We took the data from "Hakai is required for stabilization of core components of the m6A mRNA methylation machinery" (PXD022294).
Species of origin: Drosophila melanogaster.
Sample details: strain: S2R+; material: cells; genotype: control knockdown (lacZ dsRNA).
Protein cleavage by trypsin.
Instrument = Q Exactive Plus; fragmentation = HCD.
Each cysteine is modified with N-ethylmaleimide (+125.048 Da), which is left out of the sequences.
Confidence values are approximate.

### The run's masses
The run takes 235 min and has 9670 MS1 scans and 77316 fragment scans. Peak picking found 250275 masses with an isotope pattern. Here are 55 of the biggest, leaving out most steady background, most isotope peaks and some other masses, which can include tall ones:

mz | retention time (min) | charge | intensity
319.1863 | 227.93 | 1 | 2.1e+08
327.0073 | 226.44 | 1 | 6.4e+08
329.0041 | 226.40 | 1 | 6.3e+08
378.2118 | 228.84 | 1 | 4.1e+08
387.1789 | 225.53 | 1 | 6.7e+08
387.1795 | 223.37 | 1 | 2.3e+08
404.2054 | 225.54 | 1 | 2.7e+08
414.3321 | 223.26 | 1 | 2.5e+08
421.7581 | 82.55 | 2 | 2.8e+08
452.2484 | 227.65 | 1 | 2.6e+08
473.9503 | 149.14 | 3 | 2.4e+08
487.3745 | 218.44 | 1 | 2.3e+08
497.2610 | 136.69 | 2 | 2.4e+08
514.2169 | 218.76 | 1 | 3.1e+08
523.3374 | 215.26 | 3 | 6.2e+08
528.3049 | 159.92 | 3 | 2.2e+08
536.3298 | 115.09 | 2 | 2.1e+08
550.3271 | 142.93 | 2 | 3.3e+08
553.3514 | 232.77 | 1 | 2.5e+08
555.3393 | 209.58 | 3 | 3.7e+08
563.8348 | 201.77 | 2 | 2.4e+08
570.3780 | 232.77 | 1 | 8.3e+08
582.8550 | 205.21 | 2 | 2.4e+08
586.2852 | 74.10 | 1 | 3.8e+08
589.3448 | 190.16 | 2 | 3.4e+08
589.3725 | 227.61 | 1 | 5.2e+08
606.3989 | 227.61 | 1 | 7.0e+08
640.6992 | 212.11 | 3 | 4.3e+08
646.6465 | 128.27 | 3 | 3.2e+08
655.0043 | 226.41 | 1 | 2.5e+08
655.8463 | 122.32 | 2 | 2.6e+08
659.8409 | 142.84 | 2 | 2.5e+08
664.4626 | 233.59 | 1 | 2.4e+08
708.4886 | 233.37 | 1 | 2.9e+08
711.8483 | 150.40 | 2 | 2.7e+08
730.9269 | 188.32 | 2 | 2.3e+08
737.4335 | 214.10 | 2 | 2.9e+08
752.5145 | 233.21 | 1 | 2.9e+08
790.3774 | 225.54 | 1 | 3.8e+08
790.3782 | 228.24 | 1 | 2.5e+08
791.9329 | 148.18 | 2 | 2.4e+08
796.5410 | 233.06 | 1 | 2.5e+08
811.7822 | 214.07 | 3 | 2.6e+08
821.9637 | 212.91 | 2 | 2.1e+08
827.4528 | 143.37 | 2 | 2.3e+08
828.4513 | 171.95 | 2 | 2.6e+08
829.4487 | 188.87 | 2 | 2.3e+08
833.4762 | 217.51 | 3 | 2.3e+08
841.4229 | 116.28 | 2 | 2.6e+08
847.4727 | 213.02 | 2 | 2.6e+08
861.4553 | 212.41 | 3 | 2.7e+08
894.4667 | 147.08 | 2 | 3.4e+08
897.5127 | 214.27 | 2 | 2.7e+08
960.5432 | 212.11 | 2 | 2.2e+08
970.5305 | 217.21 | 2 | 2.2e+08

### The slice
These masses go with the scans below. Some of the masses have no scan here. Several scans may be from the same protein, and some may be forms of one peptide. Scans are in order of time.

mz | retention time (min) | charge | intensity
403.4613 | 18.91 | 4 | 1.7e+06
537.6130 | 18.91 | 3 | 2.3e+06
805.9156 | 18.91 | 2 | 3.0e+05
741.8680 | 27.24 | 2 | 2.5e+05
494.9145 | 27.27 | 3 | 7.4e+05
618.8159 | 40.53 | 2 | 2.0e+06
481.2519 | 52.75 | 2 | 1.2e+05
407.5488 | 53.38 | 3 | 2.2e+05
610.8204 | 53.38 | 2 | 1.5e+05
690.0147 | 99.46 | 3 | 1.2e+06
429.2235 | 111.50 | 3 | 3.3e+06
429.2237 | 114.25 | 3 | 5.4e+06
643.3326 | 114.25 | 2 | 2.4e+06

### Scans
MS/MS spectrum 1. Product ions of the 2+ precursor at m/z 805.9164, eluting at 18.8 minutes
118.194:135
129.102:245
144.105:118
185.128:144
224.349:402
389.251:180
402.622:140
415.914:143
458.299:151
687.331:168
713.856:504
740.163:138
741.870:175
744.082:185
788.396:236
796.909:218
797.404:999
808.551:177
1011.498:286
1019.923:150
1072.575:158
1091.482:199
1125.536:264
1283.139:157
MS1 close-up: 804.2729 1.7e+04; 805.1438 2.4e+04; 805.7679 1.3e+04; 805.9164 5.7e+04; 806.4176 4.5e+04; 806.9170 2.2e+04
Peptide: ALSTLNHNQNENKK
Estimated confidence: 90%
Other possibilities: n/a
Peaks accounted for: 129.102 y1-H2O, 185.128 b2, 389.251 y3, 713.856 y12 2+, 796.909 precursor-H2O 2+, 797.404 precursor-NH3 2+, 1011.498 y8, 1125.536 y9

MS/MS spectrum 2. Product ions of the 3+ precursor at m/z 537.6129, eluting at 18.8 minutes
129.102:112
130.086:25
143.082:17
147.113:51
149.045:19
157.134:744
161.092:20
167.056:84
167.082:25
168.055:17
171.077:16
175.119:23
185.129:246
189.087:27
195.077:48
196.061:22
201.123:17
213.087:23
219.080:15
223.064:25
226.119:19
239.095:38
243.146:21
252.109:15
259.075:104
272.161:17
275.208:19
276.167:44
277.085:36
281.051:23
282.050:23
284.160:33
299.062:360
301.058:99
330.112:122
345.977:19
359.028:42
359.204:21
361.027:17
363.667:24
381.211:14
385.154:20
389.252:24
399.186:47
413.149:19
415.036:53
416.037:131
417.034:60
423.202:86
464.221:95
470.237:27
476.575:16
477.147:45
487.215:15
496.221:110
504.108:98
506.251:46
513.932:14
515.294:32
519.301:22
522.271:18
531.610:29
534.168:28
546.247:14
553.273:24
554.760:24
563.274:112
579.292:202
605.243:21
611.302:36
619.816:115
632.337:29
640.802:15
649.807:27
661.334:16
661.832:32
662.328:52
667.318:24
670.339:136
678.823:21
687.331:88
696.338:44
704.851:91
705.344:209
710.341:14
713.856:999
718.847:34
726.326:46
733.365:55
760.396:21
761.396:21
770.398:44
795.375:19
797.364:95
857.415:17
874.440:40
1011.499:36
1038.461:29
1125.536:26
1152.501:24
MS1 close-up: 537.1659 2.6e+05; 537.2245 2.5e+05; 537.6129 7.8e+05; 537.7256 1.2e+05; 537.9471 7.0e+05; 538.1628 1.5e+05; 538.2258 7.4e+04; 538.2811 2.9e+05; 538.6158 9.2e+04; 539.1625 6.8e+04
Same neutral mass as scan 1, in a different charge state and at about the same time. Shared peaks include that scan's b2, y3, y8, y9 and y12 2+.
Peptide: ALSTLNHNQNENKK
Estimated confidence: 99%
Other possibilities: n/a
Peaks accounted for: 129.102 y1-H2O, 130.086 y1-NH3, 147.113 y1, 157.134 a2, 161.092 ST-CO internal, 171.077 ST-H2O internal, 185.129 b2, 189.087 ST internal, 201.123 LS internal, 243.146 NK internal, 252.109 NH internal, 272.161 b3, 275.208 y2, 389.252 y3, 506.251 y8 2+, 513.932 y13 3+, 531.610 precursor-H2O 3+, 554.760 y9-NH3 2+, 563.274 y9 2+, 611.302 y10-NH3 2+, 619.816 y10 2+, 632.337 y5, 661.334 y11-H2O 2+, 661.832 y11-NH3 2+, 670.339 y11 2+, 704.851 y12-H2O 2+, 705.344 y12-NH3 2+, 713.856 y12 2+, 760.396 y6, 761.396 y13-H2O 2+, 770.398 y13 2+, 857.415 y7-NH3, 874.440 y7, 1011.499 y8, 1125.536 y9

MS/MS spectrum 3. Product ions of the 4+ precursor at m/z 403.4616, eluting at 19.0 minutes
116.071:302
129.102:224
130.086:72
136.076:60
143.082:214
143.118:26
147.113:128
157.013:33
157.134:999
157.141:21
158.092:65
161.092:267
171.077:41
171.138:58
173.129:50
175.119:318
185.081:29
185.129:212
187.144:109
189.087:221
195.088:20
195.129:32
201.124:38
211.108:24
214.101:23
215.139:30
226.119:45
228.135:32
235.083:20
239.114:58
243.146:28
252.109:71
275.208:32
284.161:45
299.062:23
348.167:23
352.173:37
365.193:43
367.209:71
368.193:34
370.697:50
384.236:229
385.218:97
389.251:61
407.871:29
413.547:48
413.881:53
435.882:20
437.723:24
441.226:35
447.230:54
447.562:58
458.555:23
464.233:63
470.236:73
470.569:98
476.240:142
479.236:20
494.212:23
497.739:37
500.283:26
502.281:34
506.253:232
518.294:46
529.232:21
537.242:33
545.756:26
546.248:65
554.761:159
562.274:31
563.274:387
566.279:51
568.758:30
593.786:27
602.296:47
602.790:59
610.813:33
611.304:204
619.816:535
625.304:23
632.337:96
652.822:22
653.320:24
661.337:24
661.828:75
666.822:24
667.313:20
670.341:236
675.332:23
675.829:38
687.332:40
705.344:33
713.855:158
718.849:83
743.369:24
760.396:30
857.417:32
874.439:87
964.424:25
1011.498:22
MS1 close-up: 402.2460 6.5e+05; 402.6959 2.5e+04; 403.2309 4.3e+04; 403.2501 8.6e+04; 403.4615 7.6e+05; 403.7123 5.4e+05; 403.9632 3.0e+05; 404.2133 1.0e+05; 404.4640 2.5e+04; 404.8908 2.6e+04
The same neutral mass as scan 2, at another charge and at about the same time. The peaks in common include that scan's y6, y7, y8, y8 2+, y9 2+, y10 2+, y11 2+ and y12 2+.
Peptide: ALSTLNHNQNENKK
Estimated confidence: 99%
Other possibilities: n/a
Peaks accounted for: 129.102 y1-H2O, 130.086 y1-NH3, 147.113 y1, 157.134 a2, 161.092 ST-CO internal, 171.077 ST-H2O internal, 173.129 LS-CO internal, 185.129 b2, 187.144 TL-CO internal, 189.087 ST internal, 195.129 y3 2+, 201.124 LS internal, 215.139 TL internal, 228.135 LN internal, 243.146 NK internal, 252.109 NH internal, 275.208 y2, 365.193 LNH internal, 389.251 y3, 413.547 y10 3+, 413.881 y10 3+ M+1, 437.723 y7 2+, 447.230 y11 3+, 447.562 y11 3+ M+1, 476.240 y12 3+, 479.236 LNHN internal, 494.212 NHNQ internal, 497.739 y8-NH3 2+, 500.283 y4-H2O, 506.253 y8 2+, 518.294 y4, 554.761 y9-NH3 2+, 563.274 y9 2+, 602.790 b11-H2O 2+, 610.813 y10-H2O 2+, 611.304 y10-NH3 2+, 619.816 y10 2+, 632.337 y5, 661.337 y11-H2O 2+, 661.828 y11-NH3 2+, 670.341 y11 2+, 705.344 y12-NH3 2+, 713.855 y12 2+, 743.369 y6-NH3, 760.396 y6, 857.417 y7-NH3, 874.439 y7, 1011.498 y8

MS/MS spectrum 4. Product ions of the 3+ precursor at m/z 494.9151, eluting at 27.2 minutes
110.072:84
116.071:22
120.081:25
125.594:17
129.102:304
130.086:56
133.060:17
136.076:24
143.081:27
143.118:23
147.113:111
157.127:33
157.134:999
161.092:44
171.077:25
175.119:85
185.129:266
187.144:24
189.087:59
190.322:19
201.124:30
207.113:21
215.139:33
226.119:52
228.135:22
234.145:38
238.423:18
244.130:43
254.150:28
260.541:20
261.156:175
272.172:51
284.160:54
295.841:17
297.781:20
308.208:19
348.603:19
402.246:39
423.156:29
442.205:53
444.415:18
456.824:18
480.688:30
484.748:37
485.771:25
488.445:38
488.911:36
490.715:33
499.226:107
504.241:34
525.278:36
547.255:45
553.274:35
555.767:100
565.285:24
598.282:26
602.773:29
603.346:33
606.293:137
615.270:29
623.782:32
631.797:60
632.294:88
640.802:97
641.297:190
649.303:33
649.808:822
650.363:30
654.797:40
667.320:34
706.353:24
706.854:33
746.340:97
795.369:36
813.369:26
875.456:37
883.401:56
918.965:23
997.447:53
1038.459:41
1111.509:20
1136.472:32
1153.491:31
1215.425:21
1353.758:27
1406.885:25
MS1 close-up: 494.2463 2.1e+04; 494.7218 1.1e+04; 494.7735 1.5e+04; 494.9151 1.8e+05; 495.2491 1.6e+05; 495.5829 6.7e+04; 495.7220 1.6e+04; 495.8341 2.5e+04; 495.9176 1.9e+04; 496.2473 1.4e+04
Compared with scan 2, this peptide measures about 128.09 Da lighter. Recurring here: that scan's b2 and y1. Moved by the same mass: that scan's y3 to 261.156 (y2 here), y5 to 504.241 (y4 here), y6 to 632.294 (y5 here), y7 to 746.340 (y6 here), y8 to 883.401 (y7 here).
Peptide: ALSTLNHNQNENK
Estimated confidence: 99%
Other possibilities: n/a
Peaks accounted for: 110.072 imm(H), 129.102 y1-H2O, 130.086 y1-NH3, 147.113 y1, 157.134 a2, 161.092 ST-CO internal, 171.077 ST-H2O internal, 185.129 b2, 187.144 TL-CO internal, 189.087 ST internal, 201.124 LS internal, 215.139 TL internal, 228.135 LN internal, 244.130 y2-NH3, 254.150 b3-H2O, 261.156 y2, 442.205 y7 2+, 488.911 precursor-H2O 3+, 490.715 y8-NH3 2+, 499.226 y8 2+, 504.241 y4, 547.255 y9-NH3 2+, 555.767 y9 2+, 606.293 y10 2+, 615.270 y5-NH3, 632.294 y5, 640.802 y11-H2O 2+, 641.297 y11-NH3 2+, 649.808 y11 2+, 706.353 y12 2+, 706.854 y12 2+ M+1, 746.340 y6, 883.401 y7, 997.447 y8

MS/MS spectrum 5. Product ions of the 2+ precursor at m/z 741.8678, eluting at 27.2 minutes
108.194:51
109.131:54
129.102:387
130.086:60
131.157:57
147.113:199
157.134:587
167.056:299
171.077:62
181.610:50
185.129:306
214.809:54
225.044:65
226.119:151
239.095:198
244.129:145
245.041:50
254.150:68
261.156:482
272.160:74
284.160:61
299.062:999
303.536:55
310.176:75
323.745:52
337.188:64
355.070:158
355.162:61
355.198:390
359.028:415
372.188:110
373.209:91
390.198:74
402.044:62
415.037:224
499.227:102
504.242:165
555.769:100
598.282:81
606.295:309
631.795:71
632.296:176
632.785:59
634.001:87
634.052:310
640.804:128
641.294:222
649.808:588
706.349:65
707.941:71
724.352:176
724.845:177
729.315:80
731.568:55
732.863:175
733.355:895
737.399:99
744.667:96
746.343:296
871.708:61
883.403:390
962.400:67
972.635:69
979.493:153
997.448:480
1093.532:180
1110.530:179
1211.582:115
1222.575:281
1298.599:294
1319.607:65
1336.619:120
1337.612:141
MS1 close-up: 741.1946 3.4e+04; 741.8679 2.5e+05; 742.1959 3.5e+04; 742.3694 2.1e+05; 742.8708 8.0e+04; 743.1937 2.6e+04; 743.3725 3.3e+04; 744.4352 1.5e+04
Same neutral mass as scan 4, in a different charge state and at about the same time. The peaks in common include that scan's y6, y7, y8, y8 2+, y9 2+, y10 2+, y11 2+ and y12 2+.
Peptide: ALSTLNHNQNENK
Estimated confidence: 99%
Other possibilities: n/a
Peaks accounted for: 129.102 y1-H2O, 130.086 y1-NH3, 147.113 y1, 157.134 a2, 185.129 b2, 244.129 y2-NH3, 254.150 b3-H2O, 261.156 y2, 272.160 b3, 355.198 b4-H2O, 372.188 y3-H2O, 373.209 b4, 390.198 y3, 499.227 y8 2+, 504.242 y4, 555.769 y9 2+, 606.295 y10 2+, 632.296 y5, 640.804 y11-H2O 2+, 641.294 y11-NH3 2+, 649.808 y11 2+, 706.349 y12 2+, 729.315 y6-NH3, 732.863 precursor-H2O 2+, 733.355 precursor-NH3 2+, 737.399 b7, 746.343 y6, 883.403 y7, 979.493 b9, 997.448 y8, 1093.532 b10, 1110.530 y9, 1211.582 y10, 1222.575 b11, 1298.599 y11, 1319.607 b12-NH3, 1336.619 b12, 1337.612 b12 M+1

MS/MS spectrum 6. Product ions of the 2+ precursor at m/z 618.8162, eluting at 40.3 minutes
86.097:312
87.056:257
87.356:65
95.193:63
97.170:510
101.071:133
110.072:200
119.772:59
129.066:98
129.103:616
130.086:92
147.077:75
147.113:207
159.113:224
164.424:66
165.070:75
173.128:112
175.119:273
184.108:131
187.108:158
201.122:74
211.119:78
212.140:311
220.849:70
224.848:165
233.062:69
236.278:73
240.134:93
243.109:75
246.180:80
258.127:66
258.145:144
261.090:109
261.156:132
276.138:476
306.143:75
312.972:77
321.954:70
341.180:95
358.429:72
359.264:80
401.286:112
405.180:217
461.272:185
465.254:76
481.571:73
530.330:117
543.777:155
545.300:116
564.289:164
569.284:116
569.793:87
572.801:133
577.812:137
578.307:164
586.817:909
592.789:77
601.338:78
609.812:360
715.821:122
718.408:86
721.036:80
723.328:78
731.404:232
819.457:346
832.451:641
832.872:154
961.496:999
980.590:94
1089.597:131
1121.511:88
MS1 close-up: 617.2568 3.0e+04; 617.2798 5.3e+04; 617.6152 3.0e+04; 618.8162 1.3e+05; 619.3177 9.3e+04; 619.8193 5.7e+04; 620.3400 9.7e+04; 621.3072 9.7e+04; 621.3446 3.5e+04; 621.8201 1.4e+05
Peptide: M[Oxidation]KETNSELLR
Estimated confidence: 99%
Other possibilities: n/a
Peaks accounted for: 86.097 imm(L/I), 87.056 imm(N), 175.119 y1, 212.140 b2-CH4SO, 258.127 b2-H2O, 276.138 b2, 341.180 b3-CH4SO, 401.286 y3, 405.180 b3, 530.330 y4, 545.300 y9 2+, 586.817 precursor-CH4SO 2+, 609.812 precursor-H2O 2+, 731.404 y6, 832.451 y7, 961.496 y8, 1089.597 y9

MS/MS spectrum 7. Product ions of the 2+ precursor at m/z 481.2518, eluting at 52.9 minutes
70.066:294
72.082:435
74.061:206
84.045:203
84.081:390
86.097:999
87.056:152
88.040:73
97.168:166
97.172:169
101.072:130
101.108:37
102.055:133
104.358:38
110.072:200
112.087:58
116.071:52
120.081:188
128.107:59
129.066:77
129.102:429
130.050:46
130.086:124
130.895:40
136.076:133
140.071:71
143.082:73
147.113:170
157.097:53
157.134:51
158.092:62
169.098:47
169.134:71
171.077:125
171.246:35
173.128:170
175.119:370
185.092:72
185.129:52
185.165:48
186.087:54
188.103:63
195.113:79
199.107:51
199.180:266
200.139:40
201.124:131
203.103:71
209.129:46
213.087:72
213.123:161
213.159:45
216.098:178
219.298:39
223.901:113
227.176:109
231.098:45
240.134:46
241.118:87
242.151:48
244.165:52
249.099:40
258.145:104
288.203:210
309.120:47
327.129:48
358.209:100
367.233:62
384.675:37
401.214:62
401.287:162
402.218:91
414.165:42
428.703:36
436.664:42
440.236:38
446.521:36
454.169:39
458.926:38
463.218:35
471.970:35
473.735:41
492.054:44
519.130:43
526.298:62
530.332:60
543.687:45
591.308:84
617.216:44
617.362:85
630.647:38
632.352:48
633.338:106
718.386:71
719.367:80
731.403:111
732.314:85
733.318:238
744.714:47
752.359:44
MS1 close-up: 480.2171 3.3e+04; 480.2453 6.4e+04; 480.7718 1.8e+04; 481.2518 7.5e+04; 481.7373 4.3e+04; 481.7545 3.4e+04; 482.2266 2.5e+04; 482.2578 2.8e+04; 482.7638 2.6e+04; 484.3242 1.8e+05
Relative to scan 6, the neutral mass is about 275.13 Da lighter. Recurring here: scan 6's y1, y3, y4 and y6.
Peptide: ETNSELLR
Estimated confidence: 99%
Other possibilities: n/a
Peaks accounted for: 74.061 imm(T), 84.045 imm(E-H2O), 86.097 imm(L/I), 87.056 imm(N), 102.055 a1, 112.087 imm(R-NH3), 158.092 y1-NH3, 175.119 y1, 203.103 a2, 213.087 b2-H2O, 231.098 b2, 288.203 y2, 327.129 b3-H2O, 401.287 y3, 414.165 b4-H2O, 530.332 y4, 617.362 y5, 731.403 y6

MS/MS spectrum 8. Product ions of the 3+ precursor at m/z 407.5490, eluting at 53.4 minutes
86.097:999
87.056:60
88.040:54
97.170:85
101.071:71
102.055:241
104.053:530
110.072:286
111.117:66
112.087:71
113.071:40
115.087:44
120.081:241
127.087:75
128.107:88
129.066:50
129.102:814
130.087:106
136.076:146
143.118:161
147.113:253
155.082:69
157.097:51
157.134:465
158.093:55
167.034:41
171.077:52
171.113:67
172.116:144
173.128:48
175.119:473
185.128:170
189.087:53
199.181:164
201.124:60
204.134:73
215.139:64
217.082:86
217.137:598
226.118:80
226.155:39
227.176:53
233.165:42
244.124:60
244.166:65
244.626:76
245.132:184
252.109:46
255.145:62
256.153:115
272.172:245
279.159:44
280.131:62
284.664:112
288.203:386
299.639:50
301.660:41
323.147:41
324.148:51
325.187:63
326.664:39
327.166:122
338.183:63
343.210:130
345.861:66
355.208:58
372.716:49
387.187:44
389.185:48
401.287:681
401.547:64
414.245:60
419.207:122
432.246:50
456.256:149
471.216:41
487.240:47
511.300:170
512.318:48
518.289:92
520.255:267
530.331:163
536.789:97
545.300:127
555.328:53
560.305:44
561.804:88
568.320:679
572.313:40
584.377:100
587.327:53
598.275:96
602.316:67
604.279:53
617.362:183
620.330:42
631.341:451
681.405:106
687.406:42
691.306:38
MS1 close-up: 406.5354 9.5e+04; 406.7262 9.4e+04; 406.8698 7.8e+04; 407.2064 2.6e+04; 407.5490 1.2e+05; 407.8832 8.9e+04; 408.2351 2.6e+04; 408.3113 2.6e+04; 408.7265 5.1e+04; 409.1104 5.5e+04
Compared with scan 6, the neutral mass is about 15.99 Da lighter. The peaks in common include that scan's y1, y3, y4 and y9 2+. Moved by the same mass: scan 6's b3 to 389.185.
Peptide: MKETNSELLR
Estimated confidence: 99%
Other possibilities: n/a
Peaks accounted for: 86.097 imm(L/I), 87.056 imm(N), 102.055 imm(E), 104.053 imm(M), 112.087 imm(R-NH3), 158.093 y1-NH3, 175.119 y1, 288.203 y2, 389.185 b3, 401.287 y3, 401.547 precursor-H2O 3+, 512.318 y4-H2O, 530.331 y4, 536.789 y9-NH3 2+, 545.300 y9 2+, 604.279 b5, 617.362 y5, 691.306 b6
Apparently also in the isolation window: ANHFQVTM[Oxidation]PR (3+, m/z 406.20): 272.172 y2, 323.147 b3, 419.207 y3, 520.255 y4, 598.275 b5

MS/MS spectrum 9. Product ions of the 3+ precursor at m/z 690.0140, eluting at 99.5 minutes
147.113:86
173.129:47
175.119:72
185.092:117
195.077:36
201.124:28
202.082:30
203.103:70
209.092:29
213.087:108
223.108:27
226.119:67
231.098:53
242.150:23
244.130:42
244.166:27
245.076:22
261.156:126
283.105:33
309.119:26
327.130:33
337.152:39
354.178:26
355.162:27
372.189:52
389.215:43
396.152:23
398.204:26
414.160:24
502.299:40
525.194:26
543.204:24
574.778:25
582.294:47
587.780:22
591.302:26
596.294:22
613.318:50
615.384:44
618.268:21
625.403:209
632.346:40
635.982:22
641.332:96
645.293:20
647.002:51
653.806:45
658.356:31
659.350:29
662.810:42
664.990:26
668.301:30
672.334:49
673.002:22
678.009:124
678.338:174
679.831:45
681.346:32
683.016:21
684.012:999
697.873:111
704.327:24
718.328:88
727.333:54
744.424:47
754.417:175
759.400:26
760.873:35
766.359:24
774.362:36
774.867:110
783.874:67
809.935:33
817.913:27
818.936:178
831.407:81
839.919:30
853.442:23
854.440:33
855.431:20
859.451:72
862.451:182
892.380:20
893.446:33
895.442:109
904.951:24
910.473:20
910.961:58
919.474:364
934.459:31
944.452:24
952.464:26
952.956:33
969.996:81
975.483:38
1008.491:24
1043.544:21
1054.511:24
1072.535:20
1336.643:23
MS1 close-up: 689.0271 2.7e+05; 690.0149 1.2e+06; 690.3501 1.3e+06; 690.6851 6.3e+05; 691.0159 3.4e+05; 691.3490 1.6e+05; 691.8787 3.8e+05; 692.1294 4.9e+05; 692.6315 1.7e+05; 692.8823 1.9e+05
Peptide: ETNSELLREHDELLQNK
Estimated confidence: 99%
Other possibilities: n/a
Peaks accounted for: 147.113 y1, 202.082 NS internal, 203.103 a2, 213.087 b2-H2O, 231.098 b2, 242.150 LQ internal, 244.130 y2-NH3, 245.076 DE internal, 261.156 y2, 327.130 b3-H2O, 372.189 y3-NH3, 389.215 y3, 414.160 b4-H2O, 502.299 y4, 543.204 b5-H2O, 596.294 b10-H2O 2+, 613.318 y15 3+, 615.384 y5, 641.332 y10 2+, 647.002 y16 3+, 653.806 b11-H2O 2+, 662.810 b11 2+, 684.012 precursor-H2O 3+, 697.873 y11 2+, 718.328 b12-H2O 2+, 727.333 b12 2+, 744.424 y6, 754.417 y12 2+, 774.867 b13-H2O 2+, 783.874 b13 2+, 809.935 y13-H2O 2+, 818.936 y13 2+, 831.407 b14-H2O 2+, 853.442 y14-H2O 2+, 859.451 y7, 862.451 y14 2+, 895.442 b15-H2O 2+, 910.473 y15-H2O 2+, 910.961 y15-NH3 2+, 919.474 y15 2+, 952.464 b16-H2O 2+, 952.956 b16-NH3 2+, 969.996 y16 2+, 1054.511 b9-H2O, 1072.535 b9

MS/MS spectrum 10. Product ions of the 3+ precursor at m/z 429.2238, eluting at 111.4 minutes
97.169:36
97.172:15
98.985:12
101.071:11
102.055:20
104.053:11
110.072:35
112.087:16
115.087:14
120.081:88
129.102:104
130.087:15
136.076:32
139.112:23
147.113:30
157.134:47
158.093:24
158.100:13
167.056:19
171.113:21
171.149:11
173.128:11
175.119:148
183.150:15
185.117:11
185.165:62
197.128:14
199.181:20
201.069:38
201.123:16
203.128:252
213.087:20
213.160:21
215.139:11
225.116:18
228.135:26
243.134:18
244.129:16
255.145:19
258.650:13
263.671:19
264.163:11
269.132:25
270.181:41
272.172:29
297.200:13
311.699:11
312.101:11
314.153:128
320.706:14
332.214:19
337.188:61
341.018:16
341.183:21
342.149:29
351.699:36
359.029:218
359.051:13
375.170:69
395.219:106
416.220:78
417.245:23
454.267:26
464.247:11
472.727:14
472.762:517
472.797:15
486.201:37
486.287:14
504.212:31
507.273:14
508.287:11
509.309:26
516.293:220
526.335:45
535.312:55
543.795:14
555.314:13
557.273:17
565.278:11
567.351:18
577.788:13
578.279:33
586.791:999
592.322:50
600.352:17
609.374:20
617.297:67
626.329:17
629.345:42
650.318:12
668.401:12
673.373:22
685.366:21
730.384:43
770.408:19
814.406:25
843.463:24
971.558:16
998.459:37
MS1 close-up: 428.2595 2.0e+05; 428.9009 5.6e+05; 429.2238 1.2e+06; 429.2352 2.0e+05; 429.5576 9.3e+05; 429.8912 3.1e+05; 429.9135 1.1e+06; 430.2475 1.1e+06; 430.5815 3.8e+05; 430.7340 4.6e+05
Peptide: LCLERELER
Estimated confidence: 99%
Other possibilities: n/a
Peaks accounted for: 102.055 imm(E), 112.087 imm(R-NH3), 158.093 y1-NH3, 175.119 y1, 215.139 LE-CO internal, 243.134 LE internal, 314.153 a2, 342.149 b2, 351.699 y5 2+, 416.220 y6 2+, 417.245 y3, 464.247 y7-NH3 2+, 472.762 y7 2+, 577.788 y8-H2O 2+, 578.279 y8-NH3 2+, 586.791 y8 2+, 685.366 y5-NH3, 814.406 y6-NH3
Apparently also in the isolation window: TPDKILIECK (3+, m/z 428.90): 147.113 y1, 375.170 y2, 504.212 y3, 555.314 b5, 617.297 y4, 668.401 b6, 730.384 y5, 843.463 y6, 971.558 y7

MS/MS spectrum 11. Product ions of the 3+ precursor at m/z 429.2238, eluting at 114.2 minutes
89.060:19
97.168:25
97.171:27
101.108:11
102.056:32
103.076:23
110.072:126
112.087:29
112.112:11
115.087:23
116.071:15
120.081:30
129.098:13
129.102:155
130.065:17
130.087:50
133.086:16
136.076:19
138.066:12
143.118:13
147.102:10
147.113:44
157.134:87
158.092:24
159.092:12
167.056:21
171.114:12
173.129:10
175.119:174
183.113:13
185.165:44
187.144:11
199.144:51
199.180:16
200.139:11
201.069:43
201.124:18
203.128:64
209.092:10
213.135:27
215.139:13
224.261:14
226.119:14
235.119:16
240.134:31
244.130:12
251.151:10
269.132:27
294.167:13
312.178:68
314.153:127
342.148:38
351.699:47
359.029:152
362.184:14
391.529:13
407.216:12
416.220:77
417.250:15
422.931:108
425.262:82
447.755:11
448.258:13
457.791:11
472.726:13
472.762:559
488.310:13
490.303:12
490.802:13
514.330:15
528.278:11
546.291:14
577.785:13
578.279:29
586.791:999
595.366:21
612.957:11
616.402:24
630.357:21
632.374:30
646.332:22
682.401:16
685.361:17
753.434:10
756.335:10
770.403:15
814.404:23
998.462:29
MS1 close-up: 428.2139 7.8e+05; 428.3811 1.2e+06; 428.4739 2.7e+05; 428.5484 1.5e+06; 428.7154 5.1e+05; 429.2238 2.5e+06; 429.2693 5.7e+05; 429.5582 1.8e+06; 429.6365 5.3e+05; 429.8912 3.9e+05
The same precursor as scan 10, but 3 min later. Shared peaks include scan 10's b2, y1, y3, y5 2+, y6 2+, y7 2+ and y8 2+.
Peptide: LCLERELER
Estimated confidence: 99%
Other possibilities: n/a
Peaks accounted for: 102.056 imm(E), 112.087 imm(R-NH3), 158.092 y1-NH3, 175.119 y1, 314.153 a2, 342.148 b2, 351.699 y5 2+, 391.529 y8 3+, 407.216 y6-H2O 2+, 416.220 y6 2+, 417.250 y3, 472.762 y7 2+, 528.278 y4-H2O, 546.291 y4, 577.785 y8-H2O 2+, 578.279 y8-NH3 2+, 586.791 y8 2+, 685.361 y5-NH3, 814.404 y6-NH3

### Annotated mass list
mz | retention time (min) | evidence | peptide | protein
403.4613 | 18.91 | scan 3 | ALSTLNHNQNENKK | Mgtor
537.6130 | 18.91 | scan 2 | ALSTLNHNQNENKK | Mgtor
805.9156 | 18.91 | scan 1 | ALSTLNHNQNENKK | Mgtor
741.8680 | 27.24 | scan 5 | ALSTLNHNQNENK | Mgtor
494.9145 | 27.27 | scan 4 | ALSTLNHNQNENK | Mgtor
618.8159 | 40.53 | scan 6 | M[Oxidation]KETNSELLR | Mgtor
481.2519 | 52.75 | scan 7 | ETNSELLR | Mgtor
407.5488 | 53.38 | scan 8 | MKETNSELLR | Mgtor
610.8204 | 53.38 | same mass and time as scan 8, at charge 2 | MKETNSELLR | Mgtor
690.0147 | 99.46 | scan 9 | ETNSELLREHDELLQNK | Mgtor
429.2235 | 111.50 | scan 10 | LCLERELER | Mgtor
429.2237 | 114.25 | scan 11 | LCLERELER | Mgtor
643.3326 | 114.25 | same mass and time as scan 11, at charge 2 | LCLERELER | Mgtor

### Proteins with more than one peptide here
- Scans 1, 2, 3, 4, 5, 6, 7, 8, 9, 10 and 11: 6 peptides of Nucleoprotein TPR (Mgtor, A1Z8P9). These scans cover residues 440-481 of its 2346 residues.